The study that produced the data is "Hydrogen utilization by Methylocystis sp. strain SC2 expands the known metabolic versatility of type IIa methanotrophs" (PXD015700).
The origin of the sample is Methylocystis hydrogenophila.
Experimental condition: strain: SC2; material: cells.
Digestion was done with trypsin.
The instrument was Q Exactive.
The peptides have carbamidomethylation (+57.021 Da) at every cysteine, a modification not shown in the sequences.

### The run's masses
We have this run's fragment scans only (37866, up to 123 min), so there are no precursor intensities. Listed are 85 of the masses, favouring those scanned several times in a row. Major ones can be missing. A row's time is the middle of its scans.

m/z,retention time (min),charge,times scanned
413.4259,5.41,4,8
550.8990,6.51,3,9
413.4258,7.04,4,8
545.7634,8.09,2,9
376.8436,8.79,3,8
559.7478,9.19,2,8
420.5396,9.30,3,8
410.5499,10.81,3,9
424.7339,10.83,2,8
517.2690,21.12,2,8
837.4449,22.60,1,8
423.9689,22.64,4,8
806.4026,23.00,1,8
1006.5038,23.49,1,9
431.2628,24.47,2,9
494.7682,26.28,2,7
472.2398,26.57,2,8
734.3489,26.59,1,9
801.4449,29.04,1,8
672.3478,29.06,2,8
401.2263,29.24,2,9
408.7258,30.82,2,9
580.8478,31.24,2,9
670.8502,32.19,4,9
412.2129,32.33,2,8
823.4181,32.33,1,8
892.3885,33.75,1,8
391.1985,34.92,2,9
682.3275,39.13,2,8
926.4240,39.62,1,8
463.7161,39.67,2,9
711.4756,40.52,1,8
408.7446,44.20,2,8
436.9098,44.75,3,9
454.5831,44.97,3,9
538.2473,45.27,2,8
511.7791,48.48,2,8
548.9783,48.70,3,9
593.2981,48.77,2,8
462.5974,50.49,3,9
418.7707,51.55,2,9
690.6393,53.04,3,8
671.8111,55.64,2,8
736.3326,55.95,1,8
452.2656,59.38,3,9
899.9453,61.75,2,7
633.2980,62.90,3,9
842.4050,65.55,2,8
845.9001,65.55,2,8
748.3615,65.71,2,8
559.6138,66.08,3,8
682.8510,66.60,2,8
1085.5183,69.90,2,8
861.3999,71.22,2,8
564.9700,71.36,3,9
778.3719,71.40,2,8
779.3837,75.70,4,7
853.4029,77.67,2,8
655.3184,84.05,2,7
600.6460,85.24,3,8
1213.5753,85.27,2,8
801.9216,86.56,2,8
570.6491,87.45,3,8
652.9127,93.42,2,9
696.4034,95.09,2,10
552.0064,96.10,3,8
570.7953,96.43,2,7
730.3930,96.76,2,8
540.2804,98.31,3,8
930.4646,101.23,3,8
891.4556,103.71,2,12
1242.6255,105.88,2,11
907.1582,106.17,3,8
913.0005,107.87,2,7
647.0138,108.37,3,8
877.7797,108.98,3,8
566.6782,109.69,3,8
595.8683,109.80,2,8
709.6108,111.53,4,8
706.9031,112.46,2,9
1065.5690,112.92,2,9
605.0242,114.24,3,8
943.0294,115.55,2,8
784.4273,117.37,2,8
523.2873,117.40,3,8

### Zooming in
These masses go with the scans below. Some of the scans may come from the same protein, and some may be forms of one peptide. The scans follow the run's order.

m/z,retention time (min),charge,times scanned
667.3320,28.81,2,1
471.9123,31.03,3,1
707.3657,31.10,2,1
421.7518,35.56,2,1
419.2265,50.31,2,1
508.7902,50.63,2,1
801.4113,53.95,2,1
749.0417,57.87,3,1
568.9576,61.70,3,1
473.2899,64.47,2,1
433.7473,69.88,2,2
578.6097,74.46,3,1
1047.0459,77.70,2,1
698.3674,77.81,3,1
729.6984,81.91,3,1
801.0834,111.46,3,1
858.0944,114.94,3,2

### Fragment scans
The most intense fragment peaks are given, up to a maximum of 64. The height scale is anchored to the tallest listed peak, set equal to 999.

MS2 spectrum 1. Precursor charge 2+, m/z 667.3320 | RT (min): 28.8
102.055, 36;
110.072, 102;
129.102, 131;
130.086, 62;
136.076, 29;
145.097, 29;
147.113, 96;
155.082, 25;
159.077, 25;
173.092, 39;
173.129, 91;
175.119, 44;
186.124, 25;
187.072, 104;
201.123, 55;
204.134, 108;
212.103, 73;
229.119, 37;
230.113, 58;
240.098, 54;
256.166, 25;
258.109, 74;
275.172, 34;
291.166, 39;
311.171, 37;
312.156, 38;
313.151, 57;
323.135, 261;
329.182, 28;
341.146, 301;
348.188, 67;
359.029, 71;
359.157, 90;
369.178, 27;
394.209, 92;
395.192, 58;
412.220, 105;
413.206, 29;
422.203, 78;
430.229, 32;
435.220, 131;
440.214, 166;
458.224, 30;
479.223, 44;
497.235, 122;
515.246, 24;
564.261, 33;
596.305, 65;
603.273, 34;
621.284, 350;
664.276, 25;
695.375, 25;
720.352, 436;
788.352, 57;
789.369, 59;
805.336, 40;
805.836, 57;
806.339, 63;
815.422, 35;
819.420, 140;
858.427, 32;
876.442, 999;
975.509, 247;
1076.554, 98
Assignments: y1 (147.113); y2 (204.134); y3 (291.166); y4 (348.188); y5 (435.220); y6 (564.261); y7 (621.284); y8 (720.352); y9 (819.420); y10 (876.442); y11 (975.509); y12 (1076.554); b2 (187.072); b3 (258.109); b4 (359.157); b5 (458.224); b6 (515.246); y1-H2O (129.102); y1-NH3 (130.086); y2-H2O (186.124); y7-H2O (603.273); y10-H2O (858.427); b3-H2O (240.098); b4-H2O (341.146); b5-H2O (440.214); b6-H2O (497.235); b7-H2O (596.305); b8-H2O (695.375); a1 (102.055); a2 (159.077); a3 (230.113); a5 (430.229); internal-AT-CO (145.097); internal-AT-H2O (155.082); internal-AT (173.092); internal-TV-CO (173.129); internal-TV (201.123); internal-VGV (256.166); internal-GATV (329.182)
Best candidate: EGATVGVVGESGSGK, very strong
From: ABC transporter ATP-binding protein (EHO51_04580, A0A3G8M294, Methylocystis rosea)

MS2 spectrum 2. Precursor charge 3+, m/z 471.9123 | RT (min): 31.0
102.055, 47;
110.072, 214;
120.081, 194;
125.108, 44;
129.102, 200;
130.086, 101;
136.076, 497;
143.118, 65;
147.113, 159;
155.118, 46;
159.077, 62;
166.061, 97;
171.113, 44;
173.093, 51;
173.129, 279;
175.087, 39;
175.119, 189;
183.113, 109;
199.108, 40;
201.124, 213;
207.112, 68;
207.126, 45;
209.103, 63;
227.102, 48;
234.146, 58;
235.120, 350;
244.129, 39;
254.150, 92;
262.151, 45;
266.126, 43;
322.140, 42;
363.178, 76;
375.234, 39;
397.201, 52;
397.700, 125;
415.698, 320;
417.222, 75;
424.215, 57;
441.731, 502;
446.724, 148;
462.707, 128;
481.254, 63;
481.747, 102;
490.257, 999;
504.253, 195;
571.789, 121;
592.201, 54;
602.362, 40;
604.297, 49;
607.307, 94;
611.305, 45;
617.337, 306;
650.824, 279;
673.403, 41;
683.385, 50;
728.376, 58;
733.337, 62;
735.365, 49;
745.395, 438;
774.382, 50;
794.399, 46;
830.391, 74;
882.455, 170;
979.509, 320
Assignments: y1 (175.119); y4 (417.222); y5 (504.253); y6 (617.337); y7 (745.395); y8 (882.455); y8++ (441.731); y9 (979.509); y9++ (490.257); y10++ (571.789); y11++ (607.307); y12++ (650.824); b2 (201.124); y7-NH3 (728.376); y9-H2O++ (481.254); y9-NH3++ (481.747); b2-H2O (183.113); b3-H2O (254.150); b12-H2O++ (611.305); a2 (173.129); internal-SA (159.077); internal-PH-CO (207.126); internal-PH (235.120); internal-HQ (266.126); internal-SAY (322.140); internal-PHQ (363.178); Imm-H (110.072); Imm-Y (136.076)
Best candidate: LSAYPHQLSGGQR, very strong
From: ABC transporter ATP-binding protein (EHO51_04580, A0A3G8M294, Methylocystis rosea)

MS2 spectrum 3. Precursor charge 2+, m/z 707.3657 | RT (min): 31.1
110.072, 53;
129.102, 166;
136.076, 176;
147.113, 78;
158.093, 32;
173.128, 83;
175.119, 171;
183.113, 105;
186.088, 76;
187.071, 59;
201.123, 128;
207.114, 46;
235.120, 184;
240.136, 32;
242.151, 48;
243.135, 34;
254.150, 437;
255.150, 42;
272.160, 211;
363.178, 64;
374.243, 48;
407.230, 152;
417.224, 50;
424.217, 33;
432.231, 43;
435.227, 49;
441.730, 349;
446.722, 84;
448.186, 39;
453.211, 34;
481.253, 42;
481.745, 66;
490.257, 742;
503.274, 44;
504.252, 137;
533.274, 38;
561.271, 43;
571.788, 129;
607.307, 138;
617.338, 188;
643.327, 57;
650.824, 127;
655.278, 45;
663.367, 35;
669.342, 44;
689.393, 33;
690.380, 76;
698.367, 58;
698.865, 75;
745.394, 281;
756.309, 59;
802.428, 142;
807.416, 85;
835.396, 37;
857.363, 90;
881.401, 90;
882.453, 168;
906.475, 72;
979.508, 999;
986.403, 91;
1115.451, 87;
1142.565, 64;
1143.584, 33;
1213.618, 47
Same neutral mass as scan 2, in a different charge state and at about the same time. The peaks in common include scan 2's y7, y8, y8++, y9, y9++, y10++, y11++ and y12++.
Assignments: y1 (175.119); y4 (417.224); y5 (504.252); y6 (617.338); y7 (745.394); y8 (882.453); y8++ (441.730); y9 (979.508); y9++ (490.257); y10 (1142.565); y10++ (571.788); y11 (1213.618); y11++ (607.307); y12++ (650.824); b2 (201.123); b3 (272.160); b4 (435.227); b6 (669.342); y1-NH3 (158.093); y9-H2O++ (481.253); y9-NH3++ (481.745); b2-H2O (183.113); b3-H2O (254.150); a2 (173.128); a4 (407.230); precursor-H2O++ (698.367); internal-GQ (186.088); internal-PH (235.120); internal-QL (242.151); internal-PHQ (363.178); Imm-H (110.072); Imm-Y (136.076); precursor-H2O++ 13C (698.865)
Best candidate: LSAYPHQLSGGQR, very strong
From: ABC transporter ATP-binding protein (EHO51_04580, A0A3G8M294, Methylocystis rosea)

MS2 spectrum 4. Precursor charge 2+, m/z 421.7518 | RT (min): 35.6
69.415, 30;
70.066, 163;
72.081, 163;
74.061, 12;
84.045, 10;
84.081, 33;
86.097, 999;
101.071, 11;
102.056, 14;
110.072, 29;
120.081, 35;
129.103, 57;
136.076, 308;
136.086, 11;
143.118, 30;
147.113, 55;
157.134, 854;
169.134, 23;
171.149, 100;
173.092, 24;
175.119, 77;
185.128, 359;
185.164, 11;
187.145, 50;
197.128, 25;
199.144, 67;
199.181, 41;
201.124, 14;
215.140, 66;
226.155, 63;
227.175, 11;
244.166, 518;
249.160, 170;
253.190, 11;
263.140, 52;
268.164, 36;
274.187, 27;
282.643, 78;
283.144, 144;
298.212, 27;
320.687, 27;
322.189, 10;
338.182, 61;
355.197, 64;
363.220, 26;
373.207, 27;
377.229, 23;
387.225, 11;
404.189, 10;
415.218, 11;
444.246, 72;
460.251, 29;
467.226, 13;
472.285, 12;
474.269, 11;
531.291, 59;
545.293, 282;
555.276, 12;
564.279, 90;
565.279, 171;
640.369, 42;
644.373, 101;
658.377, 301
Assignments: y1 (147.113); y2 (244.166); y3 (373.207); y4 (444.246); y5 (545.293); y6 (658.377); b2 (185.128); b3 (298.212); y1-H2O (129.103); y2-H2O (226.155); y3-H2O (355.197); y6-H2O (640.369); y6-H2O++ (320.687); y7-H2O++ (377.229); a2 (157.134); internal-TA (173.092); internal-LT-CO (187.145); internal-LT-H2O (197.128); internal-LL-CO (199.181); internal-LT (215.140); internal-LL (227.175); internal-LTAE (415.218); Imm-P (70.066); Imm-T (74.061); Imm-E-H2O (84.045); Imm-K-NH3 (84.081); Imm-L/I (86.097); Imm-E (102.056)
Best candidate: ALLTAEPK, very strong
From: ABC transporter ATP-binding protein (EHO51_04580, A0A3G8M294, Methylocystis rosea)

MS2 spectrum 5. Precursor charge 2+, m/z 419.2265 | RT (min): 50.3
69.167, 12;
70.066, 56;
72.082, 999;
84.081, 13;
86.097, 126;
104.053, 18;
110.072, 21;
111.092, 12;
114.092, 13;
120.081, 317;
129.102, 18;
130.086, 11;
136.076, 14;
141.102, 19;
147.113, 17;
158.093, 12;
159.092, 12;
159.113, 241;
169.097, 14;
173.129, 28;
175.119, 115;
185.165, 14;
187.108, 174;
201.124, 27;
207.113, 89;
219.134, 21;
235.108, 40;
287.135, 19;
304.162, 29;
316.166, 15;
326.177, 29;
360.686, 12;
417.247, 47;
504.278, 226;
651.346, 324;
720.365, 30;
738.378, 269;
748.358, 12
Assignments: y1 (175.119); y2 (304.162); y3 (417.247); y4 (504.278); y5 (651.346); y5++ (326.177); y6 (738.378); b2 (187.108); y1-NH3 (158.093); y2-NH3 (287.135); y6-H2O (720.365); y6-H2O++ (360.686); b2-H2O (169.097); b3-H2O (316.166); a2 (159.113); internal-SL-CO (173.129); internal-SL (201.124); internal-SF-CO (207.113); internal-SF (235.108); Imm-V (72.082); Imm-L/I (86.097); Imm-F (120.081)
Best candidate: VSFSLER, very strong
From: ABC transporter ATP-binding protein (EHO51_04580, A0A3G8M294, Methylocystis rosea)

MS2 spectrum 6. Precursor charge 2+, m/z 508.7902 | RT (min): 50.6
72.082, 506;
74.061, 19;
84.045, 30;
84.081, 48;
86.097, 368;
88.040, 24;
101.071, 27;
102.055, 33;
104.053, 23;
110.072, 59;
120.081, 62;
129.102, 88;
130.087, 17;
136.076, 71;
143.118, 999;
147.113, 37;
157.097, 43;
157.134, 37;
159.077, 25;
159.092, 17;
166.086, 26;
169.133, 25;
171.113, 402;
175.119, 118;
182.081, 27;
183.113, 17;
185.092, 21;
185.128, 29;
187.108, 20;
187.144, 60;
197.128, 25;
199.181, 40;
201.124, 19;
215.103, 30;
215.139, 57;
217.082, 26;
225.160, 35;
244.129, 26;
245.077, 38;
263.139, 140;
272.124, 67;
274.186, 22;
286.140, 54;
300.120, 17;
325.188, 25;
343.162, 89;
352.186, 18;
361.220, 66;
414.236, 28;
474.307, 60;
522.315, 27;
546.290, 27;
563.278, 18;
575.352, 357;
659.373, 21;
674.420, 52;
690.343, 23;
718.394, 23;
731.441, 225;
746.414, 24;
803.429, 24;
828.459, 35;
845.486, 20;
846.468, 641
Assignments: y1 (175.119); y2 (274.186); y3 (361.220); y4 (474.307); y5 (575.352); y6 (674.420); y7 (731.441); y8 (846.468); b2 (171.113); b3 (286.140); b4 (343.162); y8-H2O (828.459); a2 (143.118); internal-GV-CO (129.102); internal-GV (157.097); internal-VT-H2O (183.113); internal-SV (187.108); internal-TL-CO (187.144); internal-TL-H2O (197.128); internal-VT (201.124); internal-VD (215.103); internal-TL (215.139); internal-VDG (272.124); Imm-V (72.082); Imm-T (74.061); Imm-L/I (86.097); Imm-D (88.040)
Best candidate: AVDGVTLSVR, very strong
From: ABC transporter ATP-binding protein (EHO51_04580, A0A3G8M294, Methylocystis rosea)

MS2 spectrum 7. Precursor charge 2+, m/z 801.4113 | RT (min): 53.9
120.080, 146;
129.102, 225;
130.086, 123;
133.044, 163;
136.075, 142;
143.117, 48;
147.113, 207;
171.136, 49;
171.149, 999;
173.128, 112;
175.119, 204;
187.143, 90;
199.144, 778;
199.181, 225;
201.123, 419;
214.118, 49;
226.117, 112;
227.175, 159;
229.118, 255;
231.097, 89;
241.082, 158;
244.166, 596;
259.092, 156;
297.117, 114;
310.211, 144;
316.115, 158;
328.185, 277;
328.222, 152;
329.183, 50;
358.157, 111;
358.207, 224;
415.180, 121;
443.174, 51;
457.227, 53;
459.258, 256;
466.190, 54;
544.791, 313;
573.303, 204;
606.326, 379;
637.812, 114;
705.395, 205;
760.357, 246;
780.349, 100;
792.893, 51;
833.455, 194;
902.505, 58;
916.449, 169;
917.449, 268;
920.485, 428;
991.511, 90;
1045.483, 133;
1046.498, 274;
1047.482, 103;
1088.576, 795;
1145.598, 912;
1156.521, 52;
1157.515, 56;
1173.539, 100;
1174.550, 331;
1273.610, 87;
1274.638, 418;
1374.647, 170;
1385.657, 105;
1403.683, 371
Assignments: y1 (147.113); y2 (244.166); y4 (459.258); y5 (606.326); y6 (705.395); y7 (833.455); y8 (920.485); y10 (1088.576); y10++ (544.791); y11 (1145.598); y11++ (573.303); y12 (1274.638); y13 (1403.683); b2 (199.144); b3 (328.185); b4 (457.227); y1-H2O (129.102); y1-NH3 (130.086); a2 (171.149); precursor-NH3++ (792.893); internal-VE-CO (201.123); internal-QP (226.117); internal-VE (229.118); internal-EE-CO (231.097); internal-EE-H2O (241.082); internal-EE (259.092); internal-EEG (316.115); internal-VEEG (415.180); Imm-F (120.080)
Best candidate: VVEEGPASQVFSQPK, very strong
From: ABC transporter ATP-binding protein (EHO51_04580, A0A3G8M294, Methylocystis rosea)

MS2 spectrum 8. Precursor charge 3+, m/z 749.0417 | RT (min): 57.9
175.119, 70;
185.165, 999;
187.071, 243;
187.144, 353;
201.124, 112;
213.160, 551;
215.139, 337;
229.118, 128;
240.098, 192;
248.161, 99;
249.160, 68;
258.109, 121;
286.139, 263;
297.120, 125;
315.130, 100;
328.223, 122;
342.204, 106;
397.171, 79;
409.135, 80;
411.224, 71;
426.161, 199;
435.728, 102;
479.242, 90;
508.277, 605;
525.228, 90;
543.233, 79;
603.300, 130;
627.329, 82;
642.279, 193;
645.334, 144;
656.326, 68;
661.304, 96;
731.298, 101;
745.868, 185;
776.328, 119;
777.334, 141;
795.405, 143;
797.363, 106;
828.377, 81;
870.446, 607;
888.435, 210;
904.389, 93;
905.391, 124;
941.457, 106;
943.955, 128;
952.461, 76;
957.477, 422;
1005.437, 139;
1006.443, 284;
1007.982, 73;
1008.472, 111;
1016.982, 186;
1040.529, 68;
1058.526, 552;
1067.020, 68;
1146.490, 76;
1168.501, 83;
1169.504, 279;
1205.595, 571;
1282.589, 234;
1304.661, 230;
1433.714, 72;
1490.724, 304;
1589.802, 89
Assignments: y2 (248.161); y3 (411.224); y4 (508.277); y5 (645.334); y7 (870.446); y7++ (435.728); y8 (957.477); y8++ (479.242); y9 (1058.526); y10 (1205.595); y10++ (603.300); y11 (1304.661); y12 (1433.714); y13 (1490.724); y13++ (745.868); y14 (1589.802); y14++ (795.405); y16++ (888.435); y17++ (952.461); y18++ (1016.982); b2 (213.160); b3 (342.204); b6 (656.326); b9 (941.457); b10 (1040.529); y5-H2O (627.329); y17-NH3++ (943.955); y18-H2O++ (1007.982); y18-NH3++ (1008.472); a2 (185.165); internal-GE (187.071); internal-VE-CO (201.124); internal-VE (229.118); internal-EQ-H2O (240.098); internal-EQ (258.109); internal-GEV (286.139); internal-EQG-H2O (297.120); internal-EQG (315.130)
Best candidate: IVEQGEVGEVFTSPQHPYTK, very strong
From: ABC transporter ATP-binding protein (EHO51_04580, A0A3G8M294, Methylocystis rosea)
Further peaks fit a co-eluting peptide: TILYTQDGENWR (2+, m/z 748.36): y1 (175.119); b2 (215.139); b3 (328.223); y5 (661.304); y6 (776.328); y7 (904.389); y8 (1005.437); y9 (1168.501)

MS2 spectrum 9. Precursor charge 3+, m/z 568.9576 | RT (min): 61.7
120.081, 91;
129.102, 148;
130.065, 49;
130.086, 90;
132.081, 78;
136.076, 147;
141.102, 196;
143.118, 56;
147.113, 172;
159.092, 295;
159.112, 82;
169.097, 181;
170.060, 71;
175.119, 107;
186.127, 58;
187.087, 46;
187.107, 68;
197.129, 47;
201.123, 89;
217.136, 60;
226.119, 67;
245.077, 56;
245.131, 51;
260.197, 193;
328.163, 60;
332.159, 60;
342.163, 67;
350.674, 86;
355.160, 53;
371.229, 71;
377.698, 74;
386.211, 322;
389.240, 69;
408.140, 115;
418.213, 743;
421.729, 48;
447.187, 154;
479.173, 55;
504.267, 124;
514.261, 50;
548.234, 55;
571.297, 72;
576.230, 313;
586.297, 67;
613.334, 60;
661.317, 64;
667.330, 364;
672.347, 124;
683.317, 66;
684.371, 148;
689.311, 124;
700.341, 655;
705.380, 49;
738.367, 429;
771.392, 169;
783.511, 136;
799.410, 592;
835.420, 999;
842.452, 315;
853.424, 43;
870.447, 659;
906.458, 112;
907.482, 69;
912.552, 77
Assignments: y1 (147.113); y2 (260.197); y3 (389.240); y4 (504.267); y5 (667.330); y6 (738.367); y7 (835.420); y7++ (418.213); y8 (906.458); b4 (571.297); b5 (700.341); b5++ (350.674); b6 (799.410); b7 (870.447); y1-H2O (129.102); y1-NH3 (130.086); y3-H2O (371.229); b5-NH3 (683.317); b5-NH3++ (342.163); b7-NH3 (853.424); a5 (672.347); a7 (842.452); internal-AP-CO (141.102); internal-AP (169.097); internal-DE (245.077); internal-PAY (332.159); internal-YDE (408.140); internal-PAYD (447.187); internal-LRDE (514.261); internal-PAYDE (576.230); internal-PAYDEI (689.311); Imm-Y (136.076); Imm-W (159.092)
Best candidate: WLRDEVAPAYDEIK, very strong
From: Type II toxin-antitoxin system ParD family antitoxin (EHO51_18000, A0A3G8M9S3, Methylocystis rosea)

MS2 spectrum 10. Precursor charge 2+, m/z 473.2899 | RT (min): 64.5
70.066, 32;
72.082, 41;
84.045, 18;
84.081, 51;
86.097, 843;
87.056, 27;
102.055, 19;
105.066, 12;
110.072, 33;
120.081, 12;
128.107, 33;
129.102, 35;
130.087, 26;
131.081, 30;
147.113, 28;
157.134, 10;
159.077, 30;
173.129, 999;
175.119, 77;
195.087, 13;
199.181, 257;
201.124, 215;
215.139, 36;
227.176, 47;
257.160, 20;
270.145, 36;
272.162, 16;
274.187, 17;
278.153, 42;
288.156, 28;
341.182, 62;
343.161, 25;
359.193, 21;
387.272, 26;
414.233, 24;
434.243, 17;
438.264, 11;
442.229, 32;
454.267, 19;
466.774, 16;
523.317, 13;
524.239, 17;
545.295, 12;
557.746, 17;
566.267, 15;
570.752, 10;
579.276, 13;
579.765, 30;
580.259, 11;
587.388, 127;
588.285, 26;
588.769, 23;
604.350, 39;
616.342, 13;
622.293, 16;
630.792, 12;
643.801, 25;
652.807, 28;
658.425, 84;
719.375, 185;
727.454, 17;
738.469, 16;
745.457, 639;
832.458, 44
Assignments: y1 (175.119); y2 (274.187); y3 (387.272); y5 (587.388); y6 (658.425); y7 (745.457); b2 (201.124); b3 (288.156); b4 (359.193); y2-NH3 (257.160); b3-H2O (270.145); b4-H2O (341.182); b5-H2O (454.267); a2 (173.129); internal-SA-CO (131.081); internal-SA (159.077); internal-ISA (272.162); Imm-V (72.082); Imm-L/I (86.097)
Best candidate: SISALSIVR, very strong
From: ABC transporter ATP-binding protein (EHO51_04580, A0A3G8M294, Methylocystis rosea)

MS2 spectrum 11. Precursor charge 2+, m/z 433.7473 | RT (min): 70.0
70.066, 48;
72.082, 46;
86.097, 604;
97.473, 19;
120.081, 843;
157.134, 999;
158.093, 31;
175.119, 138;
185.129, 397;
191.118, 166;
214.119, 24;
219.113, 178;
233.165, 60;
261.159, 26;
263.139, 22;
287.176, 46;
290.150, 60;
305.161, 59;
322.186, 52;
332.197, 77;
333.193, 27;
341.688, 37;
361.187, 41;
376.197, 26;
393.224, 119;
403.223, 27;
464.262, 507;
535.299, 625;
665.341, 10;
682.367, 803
Assignments: y1 (175.119); y2 (322.186); y3 (393.224); y4 (464.262); y5 (535.299); y6 (682.367); y6++ (341.688); b2 (185.129); b3 (332.197); y1-NH3 (158.093); y2-NH3 (305.161); y3-NH3 (376.197); y6-NH3 (665.341); a2 (157.134); internal-FA-CO (191.118); internal-AAA (214.119); internal-FA (219.113); internal-LF-CO (233.165); internal-LF (261.159); internal-FAA (290.150); internal-FAAA (361.187); Imm-L/I (86.097); Imm-F (120.081)
Best candidate: ALFAAAFR, very strong
From: ABC transporter ATP-binding protein (EHO51_04580, A0A3G8M294, Methylocystis rosea)

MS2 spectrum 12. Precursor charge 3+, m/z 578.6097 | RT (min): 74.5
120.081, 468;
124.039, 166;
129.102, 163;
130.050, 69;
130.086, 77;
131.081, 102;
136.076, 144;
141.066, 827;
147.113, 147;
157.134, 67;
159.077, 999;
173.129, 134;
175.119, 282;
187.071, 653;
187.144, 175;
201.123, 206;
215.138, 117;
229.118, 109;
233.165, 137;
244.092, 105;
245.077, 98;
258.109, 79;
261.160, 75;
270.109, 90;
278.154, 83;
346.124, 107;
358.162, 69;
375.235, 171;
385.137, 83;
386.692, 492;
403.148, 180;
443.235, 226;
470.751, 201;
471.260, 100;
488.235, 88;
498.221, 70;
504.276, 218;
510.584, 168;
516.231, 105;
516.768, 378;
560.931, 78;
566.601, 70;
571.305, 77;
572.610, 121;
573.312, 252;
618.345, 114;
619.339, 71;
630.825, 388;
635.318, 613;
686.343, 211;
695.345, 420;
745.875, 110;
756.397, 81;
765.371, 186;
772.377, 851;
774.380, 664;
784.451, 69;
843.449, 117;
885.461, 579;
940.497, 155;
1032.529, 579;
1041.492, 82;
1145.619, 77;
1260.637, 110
Assignments: y1 (175.119); y3 (375.235); y4 (504.276); y5 (635.318); y6 (772.377); y6++ (386.692); y7 (885.461); y7++ (443.235); y8 (1032.529); y8++ (516.768); y9 (1145.619); y9++ (573.312); y10 (1260.637); y10++ (630.825); y11++ (695.345); y12++ (745.875); y13++ (774.380); b2 (187.071); b3 (244.092); y11-H2O++ (686.343); y13-H2O++ (765.371); a2 (159.077); precursor-H2O+++ (572.610); internal-TV-CO (173.129); internal-TV (201.123); internal-DI (229.118); internal-IF-CO (233.165); internal-ED (245.077); internal-IF (261.160); internal-TED (346.124); internal-EDI (358.162); internal-GTED (403.148); Imm-F (120.081)
Best candidate: GEGTEDIFLHMETVR, very strong
From: Cold-shock protein (F7D13_00820, A0ABX6EGW2, Methylocystis rosea)

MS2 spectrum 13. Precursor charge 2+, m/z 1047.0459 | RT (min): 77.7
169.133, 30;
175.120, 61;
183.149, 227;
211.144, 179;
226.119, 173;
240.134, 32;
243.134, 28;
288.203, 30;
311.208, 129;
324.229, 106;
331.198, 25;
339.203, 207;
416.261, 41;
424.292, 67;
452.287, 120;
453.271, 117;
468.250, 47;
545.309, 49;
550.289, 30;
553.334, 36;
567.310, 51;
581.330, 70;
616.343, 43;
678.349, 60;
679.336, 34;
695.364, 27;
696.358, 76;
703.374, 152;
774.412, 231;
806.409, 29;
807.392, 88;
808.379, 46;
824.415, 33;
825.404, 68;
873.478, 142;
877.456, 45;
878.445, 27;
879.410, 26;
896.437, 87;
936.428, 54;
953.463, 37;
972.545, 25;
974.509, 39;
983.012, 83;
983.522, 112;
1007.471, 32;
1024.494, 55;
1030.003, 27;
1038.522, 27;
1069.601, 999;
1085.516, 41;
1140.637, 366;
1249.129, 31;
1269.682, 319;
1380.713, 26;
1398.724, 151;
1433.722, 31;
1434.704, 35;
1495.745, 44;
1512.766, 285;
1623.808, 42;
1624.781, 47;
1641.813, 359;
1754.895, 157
Assignments: y1 (175.120); y2 (288.203); y3 (416.261); y4 (545.309); y5 (616.343); y6 (703.374); y7 (774.412); y8 (873.478); y9 (972.545); y10 (1069.601); y11 (1140.637); y14 (1512.766); y15 (1641.813); y16 (1754.895); y18++ (983.012); b3 (226.119); b4 (339.203); b5 (452.287); b6 (581.330); b7 (696.358); b8 (825.404); b9 (953.463); b10 (1024.494); y13-NH3 (1380.713); y14-NH3 (1495.745); y15-H2O (1623.808); y15-NH3 (1624.781); y18-NH3++ (974.509); b7-H2O (678.349); b8-H2O (807.392); b9-NH3 (936.428); b10-NH3 (1007.471); a4 (311.208); a5 (424.292); a6 (553.334); internal-PI-CO (183.149); internal-PI (211.144); internal-IE (243.134); internal-PII (324.229); internal-PIIE (453.271); y18++ 13C (983.522)
Best candidate: GAPIIEDT(+27.99)QAPVVASAEQLR, strong
From: ABC transporter ATP-binding protein (EHO51_04580, A0A3G8M294, Methylocystis rosea)

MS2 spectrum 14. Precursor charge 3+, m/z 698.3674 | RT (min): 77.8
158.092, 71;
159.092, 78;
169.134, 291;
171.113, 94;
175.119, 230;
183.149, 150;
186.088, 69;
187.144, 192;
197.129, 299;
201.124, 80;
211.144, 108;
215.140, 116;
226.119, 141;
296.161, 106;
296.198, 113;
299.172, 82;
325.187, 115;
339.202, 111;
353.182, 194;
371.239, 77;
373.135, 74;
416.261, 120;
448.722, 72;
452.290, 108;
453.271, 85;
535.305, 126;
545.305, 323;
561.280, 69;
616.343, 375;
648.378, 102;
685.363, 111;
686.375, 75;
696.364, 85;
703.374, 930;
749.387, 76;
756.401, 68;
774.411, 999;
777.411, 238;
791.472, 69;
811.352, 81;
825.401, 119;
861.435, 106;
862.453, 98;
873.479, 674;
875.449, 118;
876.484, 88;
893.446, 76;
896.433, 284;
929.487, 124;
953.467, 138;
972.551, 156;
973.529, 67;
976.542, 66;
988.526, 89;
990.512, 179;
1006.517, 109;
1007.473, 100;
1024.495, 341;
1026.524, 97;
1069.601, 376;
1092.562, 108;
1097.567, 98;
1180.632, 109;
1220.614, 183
Same neutral mass as scan 13, in a different charge state and at about the same time. Shared peaks include that scan's y3, y4, y5, y6, y7, y8, y9 and y10.
Assignments: y1 (175.119); y3 (416.261); y4 (545.305); y5 (616.343); y6 (703.374); y7 (774.411); y8 (873.479); y9 (972.551); y10 (1069.601); y10++ (535.305); b3 (226.119); b4 (339.202); b5 (452.290); b7 (696.364); b8 (825.401); b9 (953.467); b10 (1024.495); b12 (1220.614); y1-NH3 (158.092); y6-H2O (685.363); y7-H2O (756.401); b10-NH3 (1007.473); internal-PV-CO (169.134); internal-VA (171.113); internal-PI-CO (183.149); internal-PV (197.129); internal-PI (211.144); internal-PVV (296.198); internal-DT(+27.99)Q (373.135); internal-PIIE (453.271)
Best candidate: GAPIIEDT(+27.99)QAPVVASAEQLR, strong
From: ABC transporter ATP-binding protein (EHO51_04580, A0A3G8M294, Methylocystis rosea)

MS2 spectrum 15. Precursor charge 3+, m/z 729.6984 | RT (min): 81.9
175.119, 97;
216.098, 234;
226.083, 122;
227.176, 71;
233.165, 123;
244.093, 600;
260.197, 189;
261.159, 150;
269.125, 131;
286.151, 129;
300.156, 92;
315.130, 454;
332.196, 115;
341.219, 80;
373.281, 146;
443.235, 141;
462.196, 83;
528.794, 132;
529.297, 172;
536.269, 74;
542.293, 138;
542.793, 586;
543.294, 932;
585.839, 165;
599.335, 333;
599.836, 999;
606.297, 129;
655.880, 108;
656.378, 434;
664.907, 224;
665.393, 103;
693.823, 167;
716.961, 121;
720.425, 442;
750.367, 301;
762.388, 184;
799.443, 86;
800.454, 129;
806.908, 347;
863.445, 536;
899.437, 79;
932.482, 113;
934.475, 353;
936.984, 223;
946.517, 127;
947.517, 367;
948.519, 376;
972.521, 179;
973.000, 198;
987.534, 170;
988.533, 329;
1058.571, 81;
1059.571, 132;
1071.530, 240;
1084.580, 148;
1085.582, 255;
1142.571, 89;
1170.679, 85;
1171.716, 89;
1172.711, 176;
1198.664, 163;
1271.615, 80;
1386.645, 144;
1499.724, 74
Assignments: no ion series assigned
Best candidate: no confident match

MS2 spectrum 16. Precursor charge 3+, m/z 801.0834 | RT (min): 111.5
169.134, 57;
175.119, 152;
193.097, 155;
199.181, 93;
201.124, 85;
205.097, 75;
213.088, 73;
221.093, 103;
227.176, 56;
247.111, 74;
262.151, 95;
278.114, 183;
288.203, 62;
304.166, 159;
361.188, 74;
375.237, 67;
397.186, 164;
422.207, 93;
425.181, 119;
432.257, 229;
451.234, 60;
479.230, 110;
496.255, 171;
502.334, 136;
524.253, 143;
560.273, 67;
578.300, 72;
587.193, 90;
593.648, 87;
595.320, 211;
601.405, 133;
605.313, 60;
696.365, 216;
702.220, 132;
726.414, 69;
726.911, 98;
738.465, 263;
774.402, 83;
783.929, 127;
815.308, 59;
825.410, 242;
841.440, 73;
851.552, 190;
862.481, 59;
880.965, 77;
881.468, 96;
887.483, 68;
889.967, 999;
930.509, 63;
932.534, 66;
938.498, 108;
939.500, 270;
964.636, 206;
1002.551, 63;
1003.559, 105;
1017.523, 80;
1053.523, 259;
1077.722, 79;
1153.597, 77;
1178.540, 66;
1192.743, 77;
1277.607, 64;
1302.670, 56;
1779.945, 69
Assignments: y1 (175.119); y2 (288.203); y4 (502.334); y5 (601.405); y6 (738.465); y7 (851.552); y8 (964.636); y9 (1077.722); y10 (1192.743); y13++ (726.414); y14++ (783.929); y15++ (841.440); y16++ (889.967); y17++ (939.500); b2 (221.093); b3 (278.114); b4 (425.181); b5 (524.253); y16-H2O++ (880.965); y16-NH3++ (881.468); y17-H2O++ (930.509); b6-H2O (605.313); a2 (193.097); a4 (397.186); a5 (496.255); internal-IL-CO (199.181); internal-VT (201.124); internal-GF (205.097); internal-PD (213.088); internal-IL (227.176); internal-GFV (304.166); internal-PDDGSD (587.193); y13++ 13C (726.911)
Best candidate: GYGFVVPDDGSDDILLHVTILR, very strong
From: Cold-shock protein (F7D13_00820, A0ABX6EGW2, Methylocystis rosea)

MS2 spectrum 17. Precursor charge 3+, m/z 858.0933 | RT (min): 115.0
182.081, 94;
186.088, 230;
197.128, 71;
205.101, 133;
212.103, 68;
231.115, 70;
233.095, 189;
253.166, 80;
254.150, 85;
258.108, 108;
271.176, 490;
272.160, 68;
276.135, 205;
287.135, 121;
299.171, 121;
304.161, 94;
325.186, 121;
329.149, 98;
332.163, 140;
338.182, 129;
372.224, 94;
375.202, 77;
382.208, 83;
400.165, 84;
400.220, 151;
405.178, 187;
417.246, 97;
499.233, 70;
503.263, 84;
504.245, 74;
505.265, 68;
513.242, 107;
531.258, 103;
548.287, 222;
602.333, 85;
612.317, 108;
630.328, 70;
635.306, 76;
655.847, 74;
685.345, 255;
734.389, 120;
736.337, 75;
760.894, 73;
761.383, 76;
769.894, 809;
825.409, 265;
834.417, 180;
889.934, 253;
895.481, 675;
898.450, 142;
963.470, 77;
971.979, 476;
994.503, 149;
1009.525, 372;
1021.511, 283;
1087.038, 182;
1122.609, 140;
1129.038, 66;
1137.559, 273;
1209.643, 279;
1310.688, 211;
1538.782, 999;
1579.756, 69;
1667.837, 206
Assignments: y2 (304.161); y3 (417.246); y4 (548.287); y5 (685.345); y7 (895.481); y8 (1009.525); y8++ (505.265); y9 (1122.609); y10 (1209.643); y11 (1310.688); y11++ (655.847); y13 (1538.782); y13++ (769.894); y14 (1667.837); y14++ (834.417); y15++ (898.450); y16++ (971.979); y17++ (1021.511); y18++ (1087.038); y19++ (1137.559); b3 (186.088); b4 (299.171); b5 (400.220); b6 (531.258); b7 (630.328); y2-NH3 (287.135); y13-H2O++ (760.894); y13-NH3++ (761.383); y14-H2O++ (825.409); y15-NH3++ (889.934); y16-NH3++ (963.470); y19-NH3++ (1129.038); b5-H2O (382.208); b7-H2O (612.317); a4 (271.176); a5 (372.224); a6 (503.263); a7 (602.333); internal-TM-CO (205.101); internal-NP (212.103); internal-MV (231.115); internal-TM (233.095); internal-GIT-H2O (254.150); internal-QE (258.108); internal-GIT (272.160); internal-FQ (276.135); internal-LNP (325.186); internal-TMV (332.163); internal-VFQ (375.202); internal-FQE (405.178); internal-VFQE (504.245)
Best candidate: GAGITMVFQEPMTSLNPLHMIER, very strong
From: ABC transporter ATP-binding protein (EHO51_04580, A0A3G8M294, Methylocystis rosea)

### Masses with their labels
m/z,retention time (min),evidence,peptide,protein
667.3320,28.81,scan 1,EGATVGVVGESGSGK,ABC transporter ATP-binding protein (A0A3G8M294)
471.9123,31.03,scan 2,LSAYPHQLSGGQR,ABC transporter ATP-binding protein (A0A3G8M294)
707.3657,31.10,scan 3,LSAYPHQLSGGQR,ABC transporter ATP-binding protein (A0A3G8M294)
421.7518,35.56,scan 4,ALLTAEPK,ABC transporter ATP-binding protein (A0A3G8M294)
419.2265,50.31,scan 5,VSFSLER,ABC transporter ATP-binding protein (A0A3G8M294)
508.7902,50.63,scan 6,AVDGVTLSVR,ABC transporter ATP-binding protein (A0A3G8M294)
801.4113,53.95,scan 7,VVEEGPASQVFSQPK,ABC transporter ATP-binding protein (A0A3G8M294)
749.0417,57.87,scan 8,IVEQGEVGEVFTSPQHPYTK,ABC transporter ATP-binding protein (A0A3G8M294)
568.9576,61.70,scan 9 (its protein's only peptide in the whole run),WLRDEVAPAYDEIK,Type II toxin-antitoxin system ParD family antitoxin (A0A3G8M9S3) (rests on one peptide)
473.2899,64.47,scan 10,SISALSIVR,ABC transporter ATP-binding protein (A0A3G8M294)
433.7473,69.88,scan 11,ALFAAAFR,ABC transporter ATP-binding protein (A0A3G8M294)
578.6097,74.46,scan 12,GEGTEDIFLHMETVR,Cold-shock protein (A0ABX6EGW2)
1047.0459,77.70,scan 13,GAPIIEDT(+27.99)QAPVVASAEQLR,ABC transporter ATP-binding protein (A0A3G8M294)
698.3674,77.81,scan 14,GAPIIEDT(+27.99)QAPVVASAEQLR,ABC transporter ATP-binding protein (A0A3G8M294)
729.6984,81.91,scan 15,no label,-
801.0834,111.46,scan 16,GYGFVVPDDGSDDILLHVTILR,Cold-shock protein (A0ABX6EGW2)
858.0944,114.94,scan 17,GAGITMVFQEPMTSLNPLHMIER,ABC transporter ATP-binding protein (A0A3G8M294)

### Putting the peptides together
- Scans 1, 2, 3, 4, 5, 6, 7, 8, 10, 11, 13, 14 and 17: 11 peptides of ABC transporter ATP-binding protein (EHO51_04580, A0A3G8M294, Methylocystis rosea). These scans cover residues 29-35, 50-58, 90-112, 149-161, 234-281, 300-324, 503-517 and 523-530 of its 544 residues.
- Scans 12 and 16: 2 peptides of Cold-shock protein (F7D13_00820, A0ABX6EGW2, Methylocystis rosea). These scans cover residues 50-71 and 149-163 of its 203 residues.